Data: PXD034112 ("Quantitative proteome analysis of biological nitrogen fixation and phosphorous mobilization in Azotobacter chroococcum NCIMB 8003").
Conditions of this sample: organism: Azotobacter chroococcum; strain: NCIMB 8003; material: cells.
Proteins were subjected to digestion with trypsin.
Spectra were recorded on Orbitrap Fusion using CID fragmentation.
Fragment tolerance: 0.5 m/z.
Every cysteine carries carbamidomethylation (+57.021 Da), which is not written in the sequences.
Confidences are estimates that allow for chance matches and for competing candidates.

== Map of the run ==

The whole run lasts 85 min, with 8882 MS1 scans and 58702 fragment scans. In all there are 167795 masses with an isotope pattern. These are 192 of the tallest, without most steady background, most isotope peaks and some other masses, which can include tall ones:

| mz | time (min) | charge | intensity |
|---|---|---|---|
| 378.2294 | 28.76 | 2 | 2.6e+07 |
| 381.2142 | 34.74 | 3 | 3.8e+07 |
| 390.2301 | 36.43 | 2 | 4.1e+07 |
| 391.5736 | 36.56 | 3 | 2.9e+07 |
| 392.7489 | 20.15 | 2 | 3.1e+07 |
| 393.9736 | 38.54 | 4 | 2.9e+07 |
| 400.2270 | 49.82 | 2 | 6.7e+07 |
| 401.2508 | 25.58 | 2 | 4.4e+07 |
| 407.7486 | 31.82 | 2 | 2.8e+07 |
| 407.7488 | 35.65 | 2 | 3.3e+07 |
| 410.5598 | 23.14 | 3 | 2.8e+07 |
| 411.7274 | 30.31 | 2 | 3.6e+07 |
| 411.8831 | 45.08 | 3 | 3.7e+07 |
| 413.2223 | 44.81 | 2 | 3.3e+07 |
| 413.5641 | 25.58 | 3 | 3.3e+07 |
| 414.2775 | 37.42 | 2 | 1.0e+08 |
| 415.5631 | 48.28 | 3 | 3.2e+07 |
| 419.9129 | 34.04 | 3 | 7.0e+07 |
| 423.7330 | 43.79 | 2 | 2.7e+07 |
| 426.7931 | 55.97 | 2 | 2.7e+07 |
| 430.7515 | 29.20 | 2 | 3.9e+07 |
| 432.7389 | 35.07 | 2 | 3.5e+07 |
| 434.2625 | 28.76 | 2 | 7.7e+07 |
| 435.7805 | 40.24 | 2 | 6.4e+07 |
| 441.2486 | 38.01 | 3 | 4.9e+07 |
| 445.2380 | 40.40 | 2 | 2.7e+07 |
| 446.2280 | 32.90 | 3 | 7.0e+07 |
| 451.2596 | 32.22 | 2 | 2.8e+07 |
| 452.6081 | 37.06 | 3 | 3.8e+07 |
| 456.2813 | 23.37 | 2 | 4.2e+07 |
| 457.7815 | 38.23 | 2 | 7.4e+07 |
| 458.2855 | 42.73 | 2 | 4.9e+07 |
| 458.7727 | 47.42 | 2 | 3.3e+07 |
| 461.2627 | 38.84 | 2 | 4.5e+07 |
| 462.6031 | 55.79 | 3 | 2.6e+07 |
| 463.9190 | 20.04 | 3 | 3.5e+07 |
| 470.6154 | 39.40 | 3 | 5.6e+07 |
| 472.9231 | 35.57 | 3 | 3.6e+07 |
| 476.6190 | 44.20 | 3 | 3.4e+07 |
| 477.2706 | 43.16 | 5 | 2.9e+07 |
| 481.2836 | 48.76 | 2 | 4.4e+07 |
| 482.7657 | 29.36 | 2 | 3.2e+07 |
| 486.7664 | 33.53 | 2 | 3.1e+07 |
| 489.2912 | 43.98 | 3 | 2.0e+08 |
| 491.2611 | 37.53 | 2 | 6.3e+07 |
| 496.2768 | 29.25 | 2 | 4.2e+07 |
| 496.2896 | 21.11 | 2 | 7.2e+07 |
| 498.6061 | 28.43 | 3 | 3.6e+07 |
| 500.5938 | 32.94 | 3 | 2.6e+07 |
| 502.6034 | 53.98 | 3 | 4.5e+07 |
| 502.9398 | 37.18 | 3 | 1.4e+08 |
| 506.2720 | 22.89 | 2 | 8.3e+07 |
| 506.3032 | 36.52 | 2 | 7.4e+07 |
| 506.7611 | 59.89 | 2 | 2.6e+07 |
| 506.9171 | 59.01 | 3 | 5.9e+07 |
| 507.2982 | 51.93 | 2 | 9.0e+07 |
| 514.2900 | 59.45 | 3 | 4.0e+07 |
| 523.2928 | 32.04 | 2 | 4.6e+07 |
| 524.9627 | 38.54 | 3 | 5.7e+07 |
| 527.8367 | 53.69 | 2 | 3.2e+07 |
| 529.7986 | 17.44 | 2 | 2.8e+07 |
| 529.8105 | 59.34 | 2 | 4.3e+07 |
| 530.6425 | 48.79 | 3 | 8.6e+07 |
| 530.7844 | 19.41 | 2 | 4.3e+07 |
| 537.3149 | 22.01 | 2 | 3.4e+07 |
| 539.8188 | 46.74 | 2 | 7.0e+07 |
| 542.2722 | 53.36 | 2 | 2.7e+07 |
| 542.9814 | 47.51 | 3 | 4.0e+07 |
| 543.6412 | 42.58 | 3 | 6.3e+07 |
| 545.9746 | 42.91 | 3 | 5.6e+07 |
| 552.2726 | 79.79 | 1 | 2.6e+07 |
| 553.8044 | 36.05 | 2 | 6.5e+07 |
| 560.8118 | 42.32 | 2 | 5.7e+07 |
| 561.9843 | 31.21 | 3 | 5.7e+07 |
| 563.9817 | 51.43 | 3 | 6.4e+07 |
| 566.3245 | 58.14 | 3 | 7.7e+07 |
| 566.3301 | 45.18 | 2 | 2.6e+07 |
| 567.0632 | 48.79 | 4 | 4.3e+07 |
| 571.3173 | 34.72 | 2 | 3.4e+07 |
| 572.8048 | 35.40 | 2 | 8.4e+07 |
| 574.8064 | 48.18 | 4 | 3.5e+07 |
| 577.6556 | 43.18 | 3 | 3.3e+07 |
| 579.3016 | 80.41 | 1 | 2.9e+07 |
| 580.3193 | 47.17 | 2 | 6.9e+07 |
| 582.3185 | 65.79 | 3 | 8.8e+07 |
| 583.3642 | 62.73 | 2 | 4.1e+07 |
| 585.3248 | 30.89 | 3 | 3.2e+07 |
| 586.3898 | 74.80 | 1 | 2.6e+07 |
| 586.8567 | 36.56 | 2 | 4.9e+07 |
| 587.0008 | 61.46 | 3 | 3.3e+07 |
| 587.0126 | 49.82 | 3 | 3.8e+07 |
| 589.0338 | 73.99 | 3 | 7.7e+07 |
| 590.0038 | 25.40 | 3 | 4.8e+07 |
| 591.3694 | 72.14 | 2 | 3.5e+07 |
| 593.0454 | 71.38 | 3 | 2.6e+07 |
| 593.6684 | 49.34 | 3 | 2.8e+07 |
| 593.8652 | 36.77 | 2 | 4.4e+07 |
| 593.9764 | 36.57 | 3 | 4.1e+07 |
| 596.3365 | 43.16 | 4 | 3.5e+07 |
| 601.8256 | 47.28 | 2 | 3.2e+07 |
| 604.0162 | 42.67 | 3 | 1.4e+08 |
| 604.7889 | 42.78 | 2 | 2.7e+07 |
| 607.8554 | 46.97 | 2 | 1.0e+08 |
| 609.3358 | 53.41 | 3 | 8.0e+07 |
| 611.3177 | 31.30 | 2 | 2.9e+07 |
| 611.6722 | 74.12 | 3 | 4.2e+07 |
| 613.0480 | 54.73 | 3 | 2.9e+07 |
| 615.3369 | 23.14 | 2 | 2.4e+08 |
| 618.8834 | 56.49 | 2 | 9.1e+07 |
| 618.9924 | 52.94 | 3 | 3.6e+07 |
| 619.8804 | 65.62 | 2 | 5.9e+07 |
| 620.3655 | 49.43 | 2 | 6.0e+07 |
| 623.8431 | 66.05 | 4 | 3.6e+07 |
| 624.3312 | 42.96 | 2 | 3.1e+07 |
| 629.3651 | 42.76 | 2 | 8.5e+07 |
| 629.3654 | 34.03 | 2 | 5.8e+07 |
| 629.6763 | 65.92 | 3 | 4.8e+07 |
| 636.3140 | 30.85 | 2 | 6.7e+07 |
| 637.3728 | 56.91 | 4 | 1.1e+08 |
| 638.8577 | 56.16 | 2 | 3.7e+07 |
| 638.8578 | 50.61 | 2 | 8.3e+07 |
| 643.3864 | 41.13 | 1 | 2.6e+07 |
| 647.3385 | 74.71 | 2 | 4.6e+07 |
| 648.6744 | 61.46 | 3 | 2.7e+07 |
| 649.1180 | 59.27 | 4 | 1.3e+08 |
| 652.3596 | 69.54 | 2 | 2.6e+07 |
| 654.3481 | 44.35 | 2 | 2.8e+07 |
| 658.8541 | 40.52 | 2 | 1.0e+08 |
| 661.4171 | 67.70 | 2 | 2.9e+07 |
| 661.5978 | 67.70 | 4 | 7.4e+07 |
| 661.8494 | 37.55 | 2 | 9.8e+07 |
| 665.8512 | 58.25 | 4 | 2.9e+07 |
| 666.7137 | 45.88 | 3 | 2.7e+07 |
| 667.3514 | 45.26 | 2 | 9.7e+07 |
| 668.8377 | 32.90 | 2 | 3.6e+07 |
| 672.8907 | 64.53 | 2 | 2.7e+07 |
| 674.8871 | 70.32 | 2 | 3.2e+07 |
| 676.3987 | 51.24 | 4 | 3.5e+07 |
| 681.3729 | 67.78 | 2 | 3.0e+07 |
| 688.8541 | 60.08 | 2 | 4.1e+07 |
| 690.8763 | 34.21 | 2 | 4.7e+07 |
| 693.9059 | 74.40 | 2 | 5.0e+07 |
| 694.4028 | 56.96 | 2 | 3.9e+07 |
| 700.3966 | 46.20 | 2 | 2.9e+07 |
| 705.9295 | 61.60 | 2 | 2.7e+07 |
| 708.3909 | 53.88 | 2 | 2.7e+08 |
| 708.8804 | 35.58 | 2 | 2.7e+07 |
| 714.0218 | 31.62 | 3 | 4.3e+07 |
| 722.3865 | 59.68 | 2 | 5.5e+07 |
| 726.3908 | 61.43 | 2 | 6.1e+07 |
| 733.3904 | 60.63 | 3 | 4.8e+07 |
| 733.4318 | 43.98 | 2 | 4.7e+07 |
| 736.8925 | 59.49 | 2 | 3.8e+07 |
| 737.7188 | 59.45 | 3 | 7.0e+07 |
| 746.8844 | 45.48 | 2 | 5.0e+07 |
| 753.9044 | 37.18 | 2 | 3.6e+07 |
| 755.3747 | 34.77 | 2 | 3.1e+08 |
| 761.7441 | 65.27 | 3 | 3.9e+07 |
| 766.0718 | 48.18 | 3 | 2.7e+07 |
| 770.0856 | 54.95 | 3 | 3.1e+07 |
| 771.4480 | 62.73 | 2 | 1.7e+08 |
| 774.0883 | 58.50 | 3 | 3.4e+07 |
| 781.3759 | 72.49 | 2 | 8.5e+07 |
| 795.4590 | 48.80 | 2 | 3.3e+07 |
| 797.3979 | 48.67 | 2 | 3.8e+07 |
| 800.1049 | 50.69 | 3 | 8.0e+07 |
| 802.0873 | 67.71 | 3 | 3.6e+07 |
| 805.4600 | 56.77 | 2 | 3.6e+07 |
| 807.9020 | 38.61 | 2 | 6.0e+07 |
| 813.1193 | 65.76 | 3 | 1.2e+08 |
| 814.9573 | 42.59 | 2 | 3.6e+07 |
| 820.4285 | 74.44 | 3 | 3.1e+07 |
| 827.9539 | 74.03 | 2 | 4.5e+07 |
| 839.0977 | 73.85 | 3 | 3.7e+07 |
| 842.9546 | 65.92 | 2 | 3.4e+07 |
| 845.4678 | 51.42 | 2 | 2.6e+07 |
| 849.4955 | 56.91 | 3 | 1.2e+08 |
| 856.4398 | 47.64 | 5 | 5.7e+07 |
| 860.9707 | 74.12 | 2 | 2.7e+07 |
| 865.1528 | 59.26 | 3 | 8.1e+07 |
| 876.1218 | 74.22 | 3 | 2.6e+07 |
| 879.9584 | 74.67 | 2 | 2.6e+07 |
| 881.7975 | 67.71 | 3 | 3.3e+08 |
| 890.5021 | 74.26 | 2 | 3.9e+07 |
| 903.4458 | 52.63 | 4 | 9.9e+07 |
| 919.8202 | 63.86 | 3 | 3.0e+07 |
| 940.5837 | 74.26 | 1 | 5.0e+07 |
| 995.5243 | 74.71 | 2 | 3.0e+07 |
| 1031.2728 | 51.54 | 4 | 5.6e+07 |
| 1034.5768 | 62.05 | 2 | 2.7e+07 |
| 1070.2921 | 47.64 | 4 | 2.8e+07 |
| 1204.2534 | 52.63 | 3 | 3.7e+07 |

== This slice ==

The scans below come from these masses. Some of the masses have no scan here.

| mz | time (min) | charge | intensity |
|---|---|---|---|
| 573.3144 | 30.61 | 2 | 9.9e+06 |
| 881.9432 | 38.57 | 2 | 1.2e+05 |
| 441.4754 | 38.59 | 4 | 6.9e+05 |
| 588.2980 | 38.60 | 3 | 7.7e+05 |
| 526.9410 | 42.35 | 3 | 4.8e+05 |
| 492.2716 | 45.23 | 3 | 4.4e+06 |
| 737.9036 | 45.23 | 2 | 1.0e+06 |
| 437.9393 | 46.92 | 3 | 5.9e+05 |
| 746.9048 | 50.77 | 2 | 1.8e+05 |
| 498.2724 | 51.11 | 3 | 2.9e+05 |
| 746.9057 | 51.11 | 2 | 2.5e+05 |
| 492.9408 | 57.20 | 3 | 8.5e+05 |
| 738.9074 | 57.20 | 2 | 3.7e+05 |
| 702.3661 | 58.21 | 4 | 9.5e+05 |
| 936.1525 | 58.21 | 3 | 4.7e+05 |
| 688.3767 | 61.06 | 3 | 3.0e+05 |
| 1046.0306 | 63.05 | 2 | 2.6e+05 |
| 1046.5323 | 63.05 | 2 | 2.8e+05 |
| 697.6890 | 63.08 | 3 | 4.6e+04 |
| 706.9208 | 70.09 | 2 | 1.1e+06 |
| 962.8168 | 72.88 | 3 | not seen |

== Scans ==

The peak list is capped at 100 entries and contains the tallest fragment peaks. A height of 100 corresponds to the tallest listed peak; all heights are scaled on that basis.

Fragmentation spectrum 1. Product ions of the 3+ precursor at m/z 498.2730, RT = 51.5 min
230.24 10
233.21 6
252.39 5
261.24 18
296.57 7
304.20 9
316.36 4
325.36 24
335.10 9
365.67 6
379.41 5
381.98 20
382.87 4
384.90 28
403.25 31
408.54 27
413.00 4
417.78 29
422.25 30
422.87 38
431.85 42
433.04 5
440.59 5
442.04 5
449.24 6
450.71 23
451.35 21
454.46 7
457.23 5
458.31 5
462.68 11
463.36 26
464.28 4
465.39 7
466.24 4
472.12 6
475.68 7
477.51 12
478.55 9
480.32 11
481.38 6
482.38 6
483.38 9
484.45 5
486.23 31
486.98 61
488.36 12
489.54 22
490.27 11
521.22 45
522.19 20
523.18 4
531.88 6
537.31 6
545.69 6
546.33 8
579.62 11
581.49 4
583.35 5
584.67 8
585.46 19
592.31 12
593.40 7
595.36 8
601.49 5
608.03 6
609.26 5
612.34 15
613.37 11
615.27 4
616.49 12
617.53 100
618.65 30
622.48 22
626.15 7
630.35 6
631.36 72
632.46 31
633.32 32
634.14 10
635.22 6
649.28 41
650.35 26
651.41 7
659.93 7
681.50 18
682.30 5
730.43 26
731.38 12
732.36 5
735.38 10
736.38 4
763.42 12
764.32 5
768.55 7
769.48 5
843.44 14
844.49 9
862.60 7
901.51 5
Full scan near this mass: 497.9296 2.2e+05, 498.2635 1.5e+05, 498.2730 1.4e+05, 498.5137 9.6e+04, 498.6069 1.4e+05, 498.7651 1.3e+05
Best candidate: TKSWM(+15.99)LVEVVER
Probability correct: 98%
Peak identities: y(5) 631.36, b(7)^2+ 431.85, b(5)-17 633.32, y(3) 403.25, b(4)-17 486.23, y(7)^2+ 422.25, y(6) 730.43, y(7) 843.44, y(6) 13C 731.38, b(6) 763.42, b(2) 230.24, b(5)-17 13C 634.14, y(2) 304.20, y(7) 13C 844.49, b(7) 862.60, b(6) 13C 764.32

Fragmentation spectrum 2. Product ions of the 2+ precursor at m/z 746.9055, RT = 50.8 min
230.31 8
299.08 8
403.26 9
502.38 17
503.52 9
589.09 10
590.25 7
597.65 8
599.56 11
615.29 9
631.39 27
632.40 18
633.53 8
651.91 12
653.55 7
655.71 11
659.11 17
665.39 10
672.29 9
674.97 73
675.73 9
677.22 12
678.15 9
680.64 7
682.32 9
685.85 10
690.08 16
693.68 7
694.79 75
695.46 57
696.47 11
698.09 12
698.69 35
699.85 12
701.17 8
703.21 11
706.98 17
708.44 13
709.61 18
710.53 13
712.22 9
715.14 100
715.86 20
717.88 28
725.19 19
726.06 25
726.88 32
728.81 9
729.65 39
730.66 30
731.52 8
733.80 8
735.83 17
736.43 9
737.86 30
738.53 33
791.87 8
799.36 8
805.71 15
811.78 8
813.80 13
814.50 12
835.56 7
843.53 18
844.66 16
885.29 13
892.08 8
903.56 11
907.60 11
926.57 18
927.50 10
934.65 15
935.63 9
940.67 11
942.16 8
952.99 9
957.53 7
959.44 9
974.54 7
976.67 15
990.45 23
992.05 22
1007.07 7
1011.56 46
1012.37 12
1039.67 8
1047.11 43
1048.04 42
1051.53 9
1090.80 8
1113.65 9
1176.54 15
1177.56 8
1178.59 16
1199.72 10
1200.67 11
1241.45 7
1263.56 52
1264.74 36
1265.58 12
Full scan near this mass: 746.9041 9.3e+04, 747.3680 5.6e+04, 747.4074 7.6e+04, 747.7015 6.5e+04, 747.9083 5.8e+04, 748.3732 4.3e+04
The same neutral mass as scan 1, in a different charge state. Recurring here: that scan's b(2), y(3), y(5) and y(7).
Best candidate: TKSWM(+15.99)LVEVVER
Probability correct: 99%
Peak identities: y(10) 1263.56, y(10) 13C 1264.74, prec-18^2+ 737.86, y(5) 631.39, y(8) 990.45, y(7) 843.53, y(4) 502.38, y(9) 1176.54, y(9)^2+ 589.09, y(3) 403.26, b(3)-18 299.08, b(2) 230.31, y(9) 13C 1177.56, b(8)-17 974.54

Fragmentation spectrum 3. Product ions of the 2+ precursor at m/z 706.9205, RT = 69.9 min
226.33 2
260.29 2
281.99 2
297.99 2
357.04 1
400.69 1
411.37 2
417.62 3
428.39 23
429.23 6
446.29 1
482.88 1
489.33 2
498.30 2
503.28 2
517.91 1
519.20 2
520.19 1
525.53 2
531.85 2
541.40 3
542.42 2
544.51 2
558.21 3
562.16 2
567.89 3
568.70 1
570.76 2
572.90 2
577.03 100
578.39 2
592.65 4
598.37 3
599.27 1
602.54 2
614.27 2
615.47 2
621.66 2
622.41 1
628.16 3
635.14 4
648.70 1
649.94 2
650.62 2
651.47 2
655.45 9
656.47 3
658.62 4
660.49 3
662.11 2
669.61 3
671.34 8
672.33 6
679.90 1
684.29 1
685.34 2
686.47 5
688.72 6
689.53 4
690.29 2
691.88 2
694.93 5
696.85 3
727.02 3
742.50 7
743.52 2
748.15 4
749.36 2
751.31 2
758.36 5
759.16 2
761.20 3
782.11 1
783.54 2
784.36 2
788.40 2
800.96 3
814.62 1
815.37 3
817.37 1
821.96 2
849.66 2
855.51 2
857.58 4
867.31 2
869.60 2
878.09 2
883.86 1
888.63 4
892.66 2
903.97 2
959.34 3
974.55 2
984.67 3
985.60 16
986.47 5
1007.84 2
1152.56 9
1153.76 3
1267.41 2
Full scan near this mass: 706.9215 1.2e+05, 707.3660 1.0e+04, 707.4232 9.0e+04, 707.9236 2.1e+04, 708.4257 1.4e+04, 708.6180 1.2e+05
Best candidate: LFPAEISGGIPALK
Probability correct: 99%
Peak identities: y(12)^2+ 577.03, y(4) 428.39, b(10) 985.60, y(12) 1152.56, y(7) 655.45, b(6) 671.34, y(8) 742.50, b(10) 13C 986.47, b(7) 758.36, y(10) 984.67, b(5) 558.21, y(6) 598.37, b(8) 815.37, y(5) 541.40, y(7) 13C 656.47, y(8) 13C 743.52, y(6) 13C 599.27

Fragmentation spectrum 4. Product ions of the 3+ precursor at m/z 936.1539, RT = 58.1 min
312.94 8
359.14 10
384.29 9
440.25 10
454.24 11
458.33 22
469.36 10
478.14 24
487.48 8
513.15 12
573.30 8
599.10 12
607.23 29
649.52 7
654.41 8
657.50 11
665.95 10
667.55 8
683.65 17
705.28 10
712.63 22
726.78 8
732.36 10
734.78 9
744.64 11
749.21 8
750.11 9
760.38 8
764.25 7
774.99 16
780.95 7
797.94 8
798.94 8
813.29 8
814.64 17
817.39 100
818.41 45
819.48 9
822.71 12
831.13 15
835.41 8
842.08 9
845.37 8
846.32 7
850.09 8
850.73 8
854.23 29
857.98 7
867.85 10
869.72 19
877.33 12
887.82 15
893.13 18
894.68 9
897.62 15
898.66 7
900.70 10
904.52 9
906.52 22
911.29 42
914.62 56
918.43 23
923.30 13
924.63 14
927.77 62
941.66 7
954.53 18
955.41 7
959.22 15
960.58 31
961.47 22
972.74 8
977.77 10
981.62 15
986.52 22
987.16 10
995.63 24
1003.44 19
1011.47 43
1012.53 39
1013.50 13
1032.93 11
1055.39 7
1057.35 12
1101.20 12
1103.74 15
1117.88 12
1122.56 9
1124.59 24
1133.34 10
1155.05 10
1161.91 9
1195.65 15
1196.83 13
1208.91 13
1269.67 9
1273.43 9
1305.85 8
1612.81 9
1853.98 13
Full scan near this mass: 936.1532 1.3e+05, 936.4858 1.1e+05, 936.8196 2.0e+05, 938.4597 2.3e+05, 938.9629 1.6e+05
Best candidate: ELGWDASKVNVNGGAIAIGHPIGASGCR
Probability correct: 90%
Peak identities: y(8) 817.39, y(8) 13C 818.41, y(10) 1011.47, y(19)^2+ 911.29, y(20)^2+ 960.58, y(18)^2+ 854.23, y(6) 607.23, b(20)^2+ 995.63, y(11) 1124.59, y(22)^3+ 712.63, b(9) 986.52, y(9) 954.53, y(21)^3+ 683.65, y(12) 1195.65, y(23)^2+ 1103.74, y(12) 13C 1196.83, b(12)^2+ 657.50, b(15)^2+ 750.11, b(17)^2+ 842.08, a(5) 573.30, b(6)-18 654.41, y(9) 13C 955.41

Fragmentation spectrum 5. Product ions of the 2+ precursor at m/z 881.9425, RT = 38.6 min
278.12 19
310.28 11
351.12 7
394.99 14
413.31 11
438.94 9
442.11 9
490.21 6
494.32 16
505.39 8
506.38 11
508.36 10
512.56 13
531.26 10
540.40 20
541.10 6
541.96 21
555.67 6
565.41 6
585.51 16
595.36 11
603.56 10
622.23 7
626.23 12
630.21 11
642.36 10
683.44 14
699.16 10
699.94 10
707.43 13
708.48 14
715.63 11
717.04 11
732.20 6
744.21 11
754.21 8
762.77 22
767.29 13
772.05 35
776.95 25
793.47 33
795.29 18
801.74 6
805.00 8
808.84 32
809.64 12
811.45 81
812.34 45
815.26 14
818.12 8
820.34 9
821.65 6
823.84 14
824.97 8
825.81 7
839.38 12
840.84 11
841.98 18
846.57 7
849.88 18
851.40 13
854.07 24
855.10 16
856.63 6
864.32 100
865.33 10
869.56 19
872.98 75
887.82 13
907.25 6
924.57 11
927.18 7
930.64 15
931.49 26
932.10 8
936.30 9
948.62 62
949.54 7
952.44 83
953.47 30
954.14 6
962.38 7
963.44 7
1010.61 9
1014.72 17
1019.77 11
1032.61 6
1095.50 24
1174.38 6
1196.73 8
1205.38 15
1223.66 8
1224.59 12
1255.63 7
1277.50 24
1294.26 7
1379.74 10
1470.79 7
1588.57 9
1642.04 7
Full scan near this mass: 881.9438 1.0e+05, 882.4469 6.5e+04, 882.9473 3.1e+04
Best candidate: GYYGVQFHPEVTHTK
Probability correct: 99%
Peak identities: b(8) 952.44, y(7) 811.45, prec-18^2+ 872.98, y(8) 948.62, y(7) 13C 812.34, y(13)^2+ 772.05, b(14)^2+ 808.84, b(8) 13C 953.47, y(8)-17 931.49, y(9) 1095.50, b(11) 1277.50, b(5) 540.40, y(5) 585.51, b(7) 815.26, a(4) 413.31, y(12) 1379.74, y(10) 1223.66, y(8) 13C 949.54, b(9)-17 1032.61

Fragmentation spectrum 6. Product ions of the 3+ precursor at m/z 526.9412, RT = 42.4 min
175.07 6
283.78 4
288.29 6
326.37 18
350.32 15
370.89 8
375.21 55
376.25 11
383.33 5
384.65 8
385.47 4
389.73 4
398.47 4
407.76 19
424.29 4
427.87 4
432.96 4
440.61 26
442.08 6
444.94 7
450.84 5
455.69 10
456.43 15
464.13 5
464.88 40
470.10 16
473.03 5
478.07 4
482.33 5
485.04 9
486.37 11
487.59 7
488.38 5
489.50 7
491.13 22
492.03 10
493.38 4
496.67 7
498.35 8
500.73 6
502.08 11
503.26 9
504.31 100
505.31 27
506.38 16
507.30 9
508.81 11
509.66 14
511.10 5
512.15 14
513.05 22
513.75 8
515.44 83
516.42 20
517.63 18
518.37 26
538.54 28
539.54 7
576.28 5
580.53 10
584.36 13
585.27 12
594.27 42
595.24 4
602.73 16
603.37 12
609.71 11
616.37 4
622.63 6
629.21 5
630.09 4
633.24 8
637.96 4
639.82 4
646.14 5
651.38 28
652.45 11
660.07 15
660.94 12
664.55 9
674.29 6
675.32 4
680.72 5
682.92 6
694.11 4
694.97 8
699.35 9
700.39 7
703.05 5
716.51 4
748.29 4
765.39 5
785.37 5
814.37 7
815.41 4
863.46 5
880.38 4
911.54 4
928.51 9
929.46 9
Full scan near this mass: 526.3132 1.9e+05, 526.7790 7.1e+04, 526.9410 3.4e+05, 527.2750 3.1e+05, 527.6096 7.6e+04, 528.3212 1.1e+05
Best candidate: TLRAAADDNFESLR
Probability correct: 99%
Peak identities: y(4) 504.31, y(3) 375.21, b(11)-18^2+ or b(11)-17^2+ 594.27, b(9)^2+ 464.88, b(10)^2+ 538.54, y(5) 651.38, y(4) 13C 505.31, y(7)^2+ 440.61, b(8)^2+ 407.76, y(5)^2+ 326.37, b(11)^2+ 602.73, b(7)^2+ 350.32, b(6) 584.36, y(5) 13C 652.45, y(3) 13C 376.25, b(9)-18^2+ or y(12)^3+ 455.69, b(9) 928.51, b(7) 699.35, y(8)^2+ 498.35, b(8) 814.37, y(12)^2+ 682.92, y(1) 175.07, y(2) 288.29, y(6) 765.39, b(8) 13C 815.41, b(4)-18 424.29, y(7) 880.38

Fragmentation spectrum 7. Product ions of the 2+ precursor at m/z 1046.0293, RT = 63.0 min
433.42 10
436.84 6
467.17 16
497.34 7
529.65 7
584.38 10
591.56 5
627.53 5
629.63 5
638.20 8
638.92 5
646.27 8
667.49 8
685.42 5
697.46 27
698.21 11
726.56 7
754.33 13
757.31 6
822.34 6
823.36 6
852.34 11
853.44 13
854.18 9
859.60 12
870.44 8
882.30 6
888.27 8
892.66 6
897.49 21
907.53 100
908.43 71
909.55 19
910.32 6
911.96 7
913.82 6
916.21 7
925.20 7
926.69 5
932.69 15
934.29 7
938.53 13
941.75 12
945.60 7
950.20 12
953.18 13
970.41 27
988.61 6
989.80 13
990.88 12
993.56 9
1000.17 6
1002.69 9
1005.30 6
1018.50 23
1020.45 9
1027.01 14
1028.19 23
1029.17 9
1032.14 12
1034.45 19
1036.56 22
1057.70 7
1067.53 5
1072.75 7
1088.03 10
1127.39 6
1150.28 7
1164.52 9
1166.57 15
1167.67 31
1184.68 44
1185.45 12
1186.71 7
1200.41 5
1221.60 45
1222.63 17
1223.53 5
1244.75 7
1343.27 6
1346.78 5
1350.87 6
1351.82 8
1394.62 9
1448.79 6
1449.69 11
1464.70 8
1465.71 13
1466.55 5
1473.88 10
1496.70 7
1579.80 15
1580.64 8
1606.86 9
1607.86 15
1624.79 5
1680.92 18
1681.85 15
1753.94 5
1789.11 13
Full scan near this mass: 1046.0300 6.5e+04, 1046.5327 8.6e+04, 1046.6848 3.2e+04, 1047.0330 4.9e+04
Best candidate: ILALTDNEGQEPLTEYER
Probability correct: 99%
Peak identities: y(7) 907.53, y(7) 13C 908.43, y(10) 1221.60, b(11) 1184.68, b(11)-17 1167.67, y(5) 697.46, y(8)-18 1018.50, y(8) 1036.56, y(15)^2+ 897.49, y(14) 1680.92, y(10) 13C 1222.63, y(3) 467.17, b(15)-17 1607.86, y(14) 13C 1681.85, b(11)-18 1166.57, y(13) 1579.80, y(17)^2+ 989.80, b(8)-17 853.44, y(9) 1164.52, b(15)-18 1606.86, b(8) 870.44, y(13) 13C 1580.64, y(12) 1464.70, b(15) 1624.79, b(6) 627.53

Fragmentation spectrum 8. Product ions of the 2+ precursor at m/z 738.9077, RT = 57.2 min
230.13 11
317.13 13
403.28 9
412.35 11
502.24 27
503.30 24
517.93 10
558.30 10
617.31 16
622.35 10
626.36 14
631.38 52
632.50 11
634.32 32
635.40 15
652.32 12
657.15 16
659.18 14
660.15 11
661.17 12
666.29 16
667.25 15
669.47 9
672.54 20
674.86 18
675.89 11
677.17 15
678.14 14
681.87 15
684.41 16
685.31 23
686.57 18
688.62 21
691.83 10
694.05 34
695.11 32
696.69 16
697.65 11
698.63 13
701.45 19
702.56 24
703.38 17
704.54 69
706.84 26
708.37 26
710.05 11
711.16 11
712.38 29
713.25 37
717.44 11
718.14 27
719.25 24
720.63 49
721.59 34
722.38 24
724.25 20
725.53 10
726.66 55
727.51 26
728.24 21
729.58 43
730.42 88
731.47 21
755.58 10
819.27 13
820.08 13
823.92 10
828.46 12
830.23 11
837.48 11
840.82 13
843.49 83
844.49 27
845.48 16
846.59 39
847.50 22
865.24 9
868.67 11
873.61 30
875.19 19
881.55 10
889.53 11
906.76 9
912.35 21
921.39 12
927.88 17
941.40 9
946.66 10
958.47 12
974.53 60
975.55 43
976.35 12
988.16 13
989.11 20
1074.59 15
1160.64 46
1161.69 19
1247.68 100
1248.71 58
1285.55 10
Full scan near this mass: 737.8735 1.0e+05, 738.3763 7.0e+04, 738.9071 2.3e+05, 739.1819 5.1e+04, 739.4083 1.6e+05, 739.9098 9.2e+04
Against scan 2, the neutral mass is about 16.00 Da lighter. The peaks in common include that scan's b(2), y(3), y(4), y(5) and y(7). Moved by the same mass: that scan's y(8) to 974.53, y(9) to 1160.64, y(10) to 1247.68.
Best candidate: TKSWMLVEVVER
Probability correct: 99%
Peak identities: y(10) 1247.68, y(6) 730.42, y(7) 843.49, y(8) 974.53, y(10) 13C 1248.71, y(5) 631.38, y(9) 1160.64, prec-18^2+ 729.58, b(7) 846.59, b(5) 634.32, y(6)-18 712.38, y(7) 13C 844.49, y(4) 502.24, b(4) 503.30, b(7) 13C 847.50, y(11)^2+ 688.62, y(6) 13C 731.47, y(9) 13C 1161.69, b(5)-17 617.31, b(5) 13C 635.40, b(9) 1074.59, b(3) 317.13, b(8)-17 958.47, b(7)-18 828.46, b(2) 230.13, y(5) 13C 632.50, y(3) 403.28

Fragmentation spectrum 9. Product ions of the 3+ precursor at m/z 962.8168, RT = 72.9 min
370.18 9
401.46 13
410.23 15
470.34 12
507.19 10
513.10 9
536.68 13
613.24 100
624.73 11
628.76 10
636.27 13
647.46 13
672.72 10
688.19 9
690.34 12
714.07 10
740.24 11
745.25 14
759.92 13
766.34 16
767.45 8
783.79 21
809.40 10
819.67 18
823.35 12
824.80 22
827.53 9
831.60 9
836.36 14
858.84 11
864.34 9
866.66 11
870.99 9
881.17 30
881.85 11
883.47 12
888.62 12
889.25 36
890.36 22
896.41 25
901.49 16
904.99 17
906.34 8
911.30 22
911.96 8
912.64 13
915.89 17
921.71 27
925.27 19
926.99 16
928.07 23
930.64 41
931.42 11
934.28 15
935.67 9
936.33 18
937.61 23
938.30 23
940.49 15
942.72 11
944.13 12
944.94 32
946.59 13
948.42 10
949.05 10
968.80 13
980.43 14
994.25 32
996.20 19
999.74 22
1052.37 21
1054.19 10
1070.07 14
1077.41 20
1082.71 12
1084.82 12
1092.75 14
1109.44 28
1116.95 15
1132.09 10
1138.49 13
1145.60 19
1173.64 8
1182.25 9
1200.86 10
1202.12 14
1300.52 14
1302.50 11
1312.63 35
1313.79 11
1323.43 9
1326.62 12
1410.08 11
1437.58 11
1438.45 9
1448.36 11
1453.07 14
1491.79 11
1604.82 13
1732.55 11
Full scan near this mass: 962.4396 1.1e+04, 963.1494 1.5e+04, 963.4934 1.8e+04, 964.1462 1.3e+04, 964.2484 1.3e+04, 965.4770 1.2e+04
Best candidate: GNPTVEADVILDNGIIGSACAPSGASTGSR
Probability correct: 45%
Close rivals: GNPTVEADVLLDNGIIGSACAPSGASTGSR (prob. 45%)
Leucine and isoleucine cannot be told apart here.
Peak identities (first sequence): b(12)^2+ or b(19)^3+ 613.24, y(19)^2+ 889.25, b(28)^2+ 1312.63, b(11) or y(23)^2+ 1109.44, y(9)^2+ 410.23, b(18)^2+ or b(9) 883.47, y(5) 507.19, b(4) 370.18

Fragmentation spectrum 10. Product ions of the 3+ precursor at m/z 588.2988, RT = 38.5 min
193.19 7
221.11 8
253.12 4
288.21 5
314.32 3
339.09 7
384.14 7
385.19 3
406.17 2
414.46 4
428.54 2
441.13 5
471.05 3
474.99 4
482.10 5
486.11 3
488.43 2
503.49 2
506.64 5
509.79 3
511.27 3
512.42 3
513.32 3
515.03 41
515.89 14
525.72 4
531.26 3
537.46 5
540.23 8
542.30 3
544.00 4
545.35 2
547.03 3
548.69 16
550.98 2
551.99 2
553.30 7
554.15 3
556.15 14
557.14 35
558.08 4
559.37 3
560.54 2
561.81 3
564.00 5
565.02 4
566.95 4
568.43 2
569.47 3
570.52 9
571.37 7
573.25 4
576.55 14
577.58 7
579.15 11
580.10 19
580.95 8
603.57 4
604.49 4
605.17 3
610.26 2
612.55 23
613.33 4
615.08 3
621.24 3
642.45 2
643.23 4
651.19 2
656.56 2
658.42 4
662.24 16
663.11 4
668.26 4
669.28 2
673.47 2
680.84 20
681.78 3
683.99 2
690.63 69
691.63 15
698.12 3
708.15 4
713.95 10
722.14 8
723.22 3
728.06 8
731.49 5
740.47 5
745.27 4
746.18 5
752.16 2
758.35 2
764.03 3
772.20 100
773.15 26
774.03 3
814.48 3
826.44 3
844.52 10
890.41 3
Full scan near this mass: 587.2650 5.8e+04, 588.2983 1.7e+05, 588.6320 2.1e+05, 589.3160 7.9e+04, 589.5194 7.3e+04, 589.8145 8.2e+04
Best candidate: GYYGVQFHPEVTHTK
Probability correct: 99%
Peak identities: y(13)^2+ 772.20, y(12)^2+ 690.63, y(13)^3+ 515.03, y(10)^2+ 612.55, b(12)-18^2+ 680.84, y(9)^2+ 548.69, y(11)^2+ 662.24, y(14)-18^2+ 844.52, b(5) 540.23, b(2) 221.11, b(3) 384.14, b(4) 441.13, b(6) 668.26, b(6) 13C 669.28

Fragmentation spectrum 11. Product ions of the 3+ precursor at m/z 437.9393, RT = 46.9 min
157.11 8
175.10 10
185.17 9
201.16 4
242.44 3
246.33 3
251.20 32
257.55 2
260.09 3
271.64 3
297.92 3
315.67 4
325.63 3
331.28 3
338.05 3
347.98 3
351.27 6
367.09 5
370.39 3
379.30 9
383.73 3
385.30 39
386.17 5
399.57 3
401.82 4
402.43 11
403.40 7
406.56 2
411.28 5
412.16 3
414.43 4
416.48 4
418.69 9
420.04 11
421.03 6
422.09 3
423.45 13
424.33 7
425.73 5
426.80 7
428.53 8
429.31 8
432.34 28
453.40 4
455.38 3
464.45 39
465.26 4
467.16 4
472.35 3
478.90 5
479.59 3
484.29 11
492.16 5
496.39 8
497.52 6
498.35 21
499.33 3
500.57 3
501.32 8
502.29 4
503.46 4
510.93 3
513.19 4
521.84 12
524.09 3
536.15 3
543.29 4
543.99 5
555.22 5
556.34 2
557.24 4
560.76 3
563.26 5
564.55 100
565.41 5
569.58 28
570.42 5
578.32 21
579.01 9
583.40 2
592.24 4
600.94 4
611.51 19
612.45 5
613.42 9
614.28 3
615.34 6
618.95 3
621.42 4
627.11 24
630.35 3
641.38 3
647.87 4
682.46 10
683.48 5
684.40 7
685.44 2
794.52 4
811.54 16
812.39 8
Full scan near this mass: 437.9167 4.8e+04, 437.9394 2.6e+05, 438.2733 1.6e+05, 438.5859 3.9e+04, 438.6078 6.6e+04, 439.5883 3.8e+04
Best candidate: RLDLLAEVARR
Probability correct: 99%
Peak identities: b(3) 385.30, y(8)^2+ 464.45, y(4)^2+ 251.20, prec-18^3+ 432.34, b(10)^2+ or y(10)-18^2+ 569.58, y(10)^2+ 578.32, b(4) 498.35, b(5) 611.51, b(7) 811.54, y(9)^2+ 521.84, y(4)-17 484.29, y(3) 402.43, y(1) 175.10, b(6) 682.46, y(5)-17 613.42, y(4) 501.32, b(7) 13C 812.39, b(3) 13C 386.17, y(5) 630.35, y(2) 331.28, y(5)-17 13C 614.28, b(4) 13C 499.33

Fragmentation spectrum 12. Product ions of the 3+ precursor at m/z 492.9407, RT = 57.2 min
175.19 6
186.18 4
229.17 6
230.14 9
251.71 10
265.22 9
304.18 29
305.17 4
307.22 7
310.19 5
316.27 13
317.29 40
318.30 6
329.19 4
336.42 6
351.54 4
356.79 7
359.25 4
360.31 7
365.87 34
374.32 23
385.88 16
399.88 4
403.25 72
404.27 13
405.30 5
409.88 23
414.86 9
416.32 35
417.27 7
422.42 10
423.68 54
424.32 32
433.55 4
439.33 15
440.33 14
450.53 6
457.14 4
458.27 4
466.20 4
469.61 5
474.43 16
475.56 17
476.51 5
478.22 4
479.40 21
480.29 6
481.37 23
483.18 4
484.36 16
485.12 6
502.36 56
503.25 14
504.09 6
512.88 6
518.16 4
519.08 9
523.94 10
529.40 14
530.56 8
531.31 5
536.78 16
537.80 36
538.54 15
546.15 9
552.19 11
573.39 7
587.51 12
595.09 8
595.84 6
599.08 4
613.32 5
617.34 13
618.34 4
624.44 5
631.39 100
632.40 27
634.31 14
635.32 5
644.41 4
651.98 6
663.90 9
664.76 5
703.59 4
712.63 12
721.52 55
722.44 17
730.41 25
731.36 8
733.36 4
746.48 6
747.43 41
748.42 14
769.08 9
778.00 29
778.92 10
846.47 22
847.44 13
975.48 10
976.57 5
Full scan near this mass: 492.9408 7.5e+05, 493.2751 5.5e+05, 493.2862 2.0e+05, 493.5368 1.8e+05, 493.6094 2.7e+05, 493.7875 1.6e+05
Same neutral mass as scan 8, in a different charge state and at about the same time. Shared peaks include scan 8's b(2), b(3), b(5), b(7), y(3), y(4), y(5) and y(6).
Best candidate: TKSWMLVEVVER
Probability correct: 99%
Peak identities: y(5) 631.39, y(3) 403.25, y(4) 502.36, b(7)^2+ 423.68, b(6) 747.43, b(3) 317.29, b(9)^2+ 537.80, y(6)^2+ 365.87, y(2) 304.18, y(5) 13C 632.40, y(6) 730.41, b(6)^2+ 374.32, b(7) 846.47, y(4)-18 484.36, b(6) 13C 748.42, b(5) 634.31, b(5)-17 617.34, y(5)^2+ 316.27, y(3) 13C 404.27, b(7) 13C 847.44, b(10)^2+ 587.51, y(4)^2+ 251.71, b(8) 975.48, y(7)^2+ 422.42, b(2) 230.14, b(7)-18^2+ 414.86, y(6) 13C 731.36, b(11)^2+ 651.98, y(1) 175.19, b(8) 13C 976.57, y(10)^2+ 624.44, y(5)-18 613.32, b(5) 13C 635.32, b(5)-17 13C 618.34

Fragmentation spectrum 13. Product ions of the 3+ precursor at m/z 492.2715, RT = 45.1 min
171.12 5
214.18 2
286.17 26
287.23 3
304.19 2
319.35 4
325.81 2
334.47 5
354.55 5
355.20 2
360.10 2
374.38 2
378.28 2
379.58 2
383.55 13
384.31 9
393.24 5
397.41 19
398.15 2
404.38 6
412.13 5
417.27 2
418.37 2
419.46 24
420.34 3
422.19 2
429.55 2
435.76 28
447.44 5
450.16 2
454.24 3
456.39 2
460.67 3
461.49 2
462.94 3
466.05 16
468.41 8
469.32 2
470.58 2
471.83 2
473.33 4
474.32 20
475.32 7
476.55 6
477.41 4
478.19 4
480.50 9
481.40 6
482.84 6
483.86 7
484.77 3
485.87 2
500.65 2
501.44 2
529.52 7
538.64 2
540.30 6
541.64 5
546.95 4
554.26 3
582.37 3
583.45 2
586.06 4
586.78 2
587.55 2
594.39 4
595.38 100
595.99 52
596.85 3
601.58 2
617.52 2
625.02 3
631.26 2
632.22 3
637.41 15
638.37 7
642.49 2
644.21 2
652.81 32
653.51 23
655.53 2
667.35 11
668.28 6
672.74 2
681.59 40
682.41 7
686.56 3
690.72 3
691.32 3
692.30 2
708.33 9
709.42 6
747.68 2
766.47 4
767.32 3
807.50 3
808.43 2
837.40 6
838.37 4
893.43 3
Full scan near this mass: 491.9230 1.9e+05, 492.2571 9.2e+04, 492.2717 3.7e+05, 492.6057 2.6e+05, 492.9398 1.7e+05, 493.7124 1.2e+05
Best candidate: LGDPAKPGAQFFAR
Probability correct: 99%
Peak identities: y(11)^2+ 595.38, y(13)^2+ 681.59, y(12)^2+ 652.81, y(12)^3+ 435.76, b(3) 286.17, y(11)^3+ 397.41, y(4) 540.30, b(2) 171.12, y(3) 393.24, b(9) 807.50, y(8) 893.43, b(6) 582.37, b(5) 454.24, b(9) 13C 808.43

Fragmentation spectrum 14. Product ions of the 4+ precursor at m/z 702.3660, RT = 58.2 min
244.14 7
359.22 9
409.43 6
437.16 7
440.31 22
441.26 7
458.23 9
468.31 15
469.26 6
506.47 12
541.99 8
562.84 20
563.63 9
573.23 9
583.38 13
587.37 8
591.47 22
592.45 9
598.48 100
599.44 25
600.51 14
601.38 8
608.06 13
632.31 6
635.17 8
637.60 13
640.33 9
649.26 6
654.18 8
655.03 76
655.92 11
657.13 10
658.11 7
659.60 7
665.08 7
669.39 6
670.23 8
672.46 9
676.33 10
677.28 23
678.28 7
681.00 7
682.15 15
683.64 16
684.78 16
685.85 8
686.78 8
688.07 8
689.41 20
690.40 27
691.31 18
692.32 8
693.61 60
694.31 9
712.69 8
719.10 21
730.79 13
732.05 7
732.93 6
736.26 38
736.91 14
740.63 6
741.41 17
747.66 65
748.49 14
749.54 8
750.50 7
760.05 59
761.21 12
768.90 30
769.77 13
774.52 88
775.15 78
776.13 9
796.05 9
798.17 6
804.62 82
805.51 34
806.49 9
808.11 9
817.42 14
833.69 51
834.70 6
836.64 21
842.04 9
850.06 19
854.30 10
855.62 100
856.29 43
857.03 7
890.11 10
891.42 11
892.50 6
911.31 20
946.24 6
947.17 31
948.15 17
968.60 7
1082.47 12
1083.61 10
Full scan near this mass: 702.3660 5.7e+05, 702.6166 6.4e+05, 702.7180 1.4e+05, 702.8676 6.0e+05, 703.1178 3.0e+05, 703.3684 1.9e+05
Same neutral mass as scan 4, at another charge and at about the same time. Recurring here: that scan's b(17)^2+, y(8), y(18)^2+, y(19)^2+ and y(21)^3+.
Best candidate: ELGWDASKVNVNGGAIAIGHPIGASGCR
Probability correct: 99%
Peak identities: y(26)^3+ 855.62, y(12)^2+ 598.48, y(24)^3+ 774.52, y(17)^2+ 804.62, y(13)^2+ 655.03, y(16)^2+ 747.66, y(23)^3+ 736.26, y(14)^2+ 690.40, y(15)^2+ 719.10, y(25)^3+ 836.64, y(19)^2+ 911.31, y(21)^3+ 683.64, b(4)-18 468.31, y(8) 817.42, b(10)-18 1082.47, y(10)^2+ 506.47, y(18)^2+ 854.30, b(10)-18 13C 1083.61, b(17)^2+ 842.04, b(6) 672.46, b(4)-18 13C 469.26

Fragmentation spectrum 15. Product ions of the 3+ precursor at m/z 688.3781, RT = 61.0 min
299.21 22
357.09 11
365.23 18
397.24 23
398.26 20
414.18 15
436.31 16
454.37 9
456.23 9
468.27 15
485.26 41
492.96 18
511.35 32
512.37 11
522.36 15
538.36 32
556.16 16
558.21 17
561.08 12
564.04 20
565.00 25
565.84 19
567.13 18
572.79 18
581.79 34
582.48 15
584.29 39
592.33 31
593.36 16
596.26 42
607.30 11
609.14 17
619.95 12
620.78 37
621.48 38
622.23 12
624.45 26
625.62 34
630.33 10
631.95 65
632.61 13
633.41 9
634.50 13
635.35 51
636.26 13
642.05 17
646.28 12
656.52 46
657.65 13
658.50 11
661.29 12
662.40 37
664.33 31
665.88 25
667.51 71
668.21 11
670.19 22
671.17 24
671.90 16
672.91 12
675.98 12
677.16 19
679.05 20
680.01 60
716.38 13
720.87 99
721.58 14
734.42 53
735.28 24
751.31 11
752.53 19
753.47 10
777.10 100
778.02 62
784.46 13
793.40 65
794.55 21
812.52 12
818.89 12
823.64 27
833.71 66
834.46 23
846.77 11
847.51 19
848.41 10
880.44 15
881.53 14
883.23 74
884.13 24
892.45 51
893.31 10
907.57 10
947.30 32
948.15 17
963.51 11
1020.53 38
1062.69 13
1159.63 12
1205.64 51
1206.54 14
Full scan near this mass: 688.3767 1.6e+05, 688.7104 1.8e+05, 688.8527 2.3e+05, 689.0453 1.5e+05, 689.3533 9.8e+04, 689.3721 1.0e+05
Best candidate: GIQVIIAGAGGAAHLPGMCAAK
Probability correct: 99%
Peak identities: y(17)^2+ 777.10, y(19)^2+ 883.23, y(18)^2+ 833.71, y(20)^3+ 631.95, y(7) 734.42, y(14)^2+ 656.52, y(13)^2+ 620.78, y(20)^2+ 947.30, b(5) 511.35, y(12)^2+ 592.33, b(9) 823.64, b(6) 624.45, y(7) 13C 735.28, b(3) 299.21, y(11)^2+ 564.04, b(8) 752.53, y(8) 847.51, b(14)^2+ 609.14, b(10) 880.44, b(5) 13C 512.37, y(8) 13C 848.41, b(8) 13C 753.47

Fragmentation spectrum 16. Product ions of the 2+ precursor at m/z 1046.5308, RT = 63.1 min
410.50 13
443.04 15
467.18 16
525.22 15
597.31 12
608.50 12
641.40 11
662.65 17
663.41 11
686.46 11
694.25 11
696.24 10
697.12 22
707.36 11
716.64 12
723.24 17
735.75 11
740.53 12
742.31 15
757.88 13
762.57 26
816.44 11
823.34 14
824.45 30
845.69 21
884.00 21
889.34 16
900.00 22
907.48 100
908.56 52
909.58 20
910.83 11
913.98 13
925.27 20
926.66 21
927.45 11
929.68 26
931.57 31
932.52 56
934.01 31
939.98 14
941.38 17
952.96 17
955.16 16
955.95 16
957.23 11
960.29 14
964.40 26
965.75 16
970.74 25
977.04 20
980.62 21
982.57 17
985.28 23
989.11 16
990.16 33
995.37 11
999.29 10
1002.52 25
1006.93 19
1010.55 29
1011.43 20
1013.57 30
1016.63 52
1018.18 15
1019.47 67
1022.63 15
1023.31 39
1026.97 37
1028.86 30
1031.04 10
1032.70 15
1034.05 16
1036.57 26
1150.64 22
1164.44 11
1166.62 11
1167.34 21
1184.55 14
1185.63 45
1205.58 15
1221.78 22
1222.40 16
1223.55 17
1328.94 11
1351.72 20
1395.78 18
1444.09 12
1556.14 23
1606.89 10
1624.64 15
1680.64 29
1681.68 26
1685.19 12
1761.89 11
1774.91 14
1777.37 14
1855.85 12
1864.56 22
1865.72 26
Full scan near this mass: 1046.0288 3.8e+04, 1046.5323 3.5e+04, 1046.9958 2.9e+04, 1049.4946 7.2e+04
Best candidate: ILALTDNEGQEPLTEYER via the M+1 peak
Probability correct: 99%
Peak identities: y(7) 907.48, y(8)-17 1019.47, y(7) 13C 908.56, y(14) 1680.64, y(8) 1036.57, y(14) 13C 1681.68, y(10) 1221.78, y(3) 467.18, b(15) 1624.64, b(11) 1184.55, y(9) 1164.44, b(11)-18 1166.62, b(15)-18 1606.89

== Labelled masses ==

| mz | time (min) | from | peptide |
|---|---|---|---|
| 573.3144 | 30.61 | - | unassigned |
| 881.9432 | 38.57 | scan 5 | GYYGVQFHPEVTHTK |
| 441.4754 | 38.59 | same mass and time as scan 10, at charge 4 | GYYGVQFHPEVTHTK |
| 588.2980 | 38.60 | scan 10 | GYYGVQFHPEVTHTK |
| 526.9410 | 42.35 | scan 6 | TLRAAADDNFESLR |
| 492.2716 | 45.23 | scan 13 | LGDPAKPGAQFFAR |
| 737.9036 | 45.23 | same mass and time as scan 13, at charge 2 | LGDPAKPGAQFFAR |
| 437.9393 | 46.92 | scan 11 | RLDLLAEVARR |
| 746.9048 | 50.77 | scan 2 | TKSWM(+15.99)LVEVVER |
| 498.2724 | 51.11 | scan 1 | TKSWM(+15.99)LVEVVER |
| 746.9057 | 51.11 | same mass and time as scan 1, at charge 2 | TKSWM(+15.99)LVEVVER |
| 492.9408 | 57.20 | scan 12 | TKSWMLVEVVER |
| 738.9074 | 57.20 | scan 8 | TKSWMLVEVVER |
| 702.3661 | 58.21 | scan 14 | ELGWDASKVNVNGGAIAIGHPIGASGCR |
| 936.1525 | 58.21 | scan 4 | ELGWDASKVNVNGGAIAIGHPIGASGCR |
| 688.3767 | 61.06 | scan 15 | GIQVIIAGAGGAAHLPGMCAAK |
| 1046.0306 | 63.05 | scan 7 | ILALTDNEGQEPLTEYER |
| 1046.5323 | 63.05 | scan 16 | ILALTDNEGQEPLTEYER via the M+1 peak |
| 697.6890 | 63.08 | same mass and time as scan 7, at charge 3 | ILALTDNEGQEPLTEYER |
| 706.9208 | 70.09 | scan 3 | LFPAEISGGIPALK |
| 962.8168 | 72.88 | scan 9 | GNPTVEADVILDNGIIGSACAPSGASTGSR (I or L uncertain) |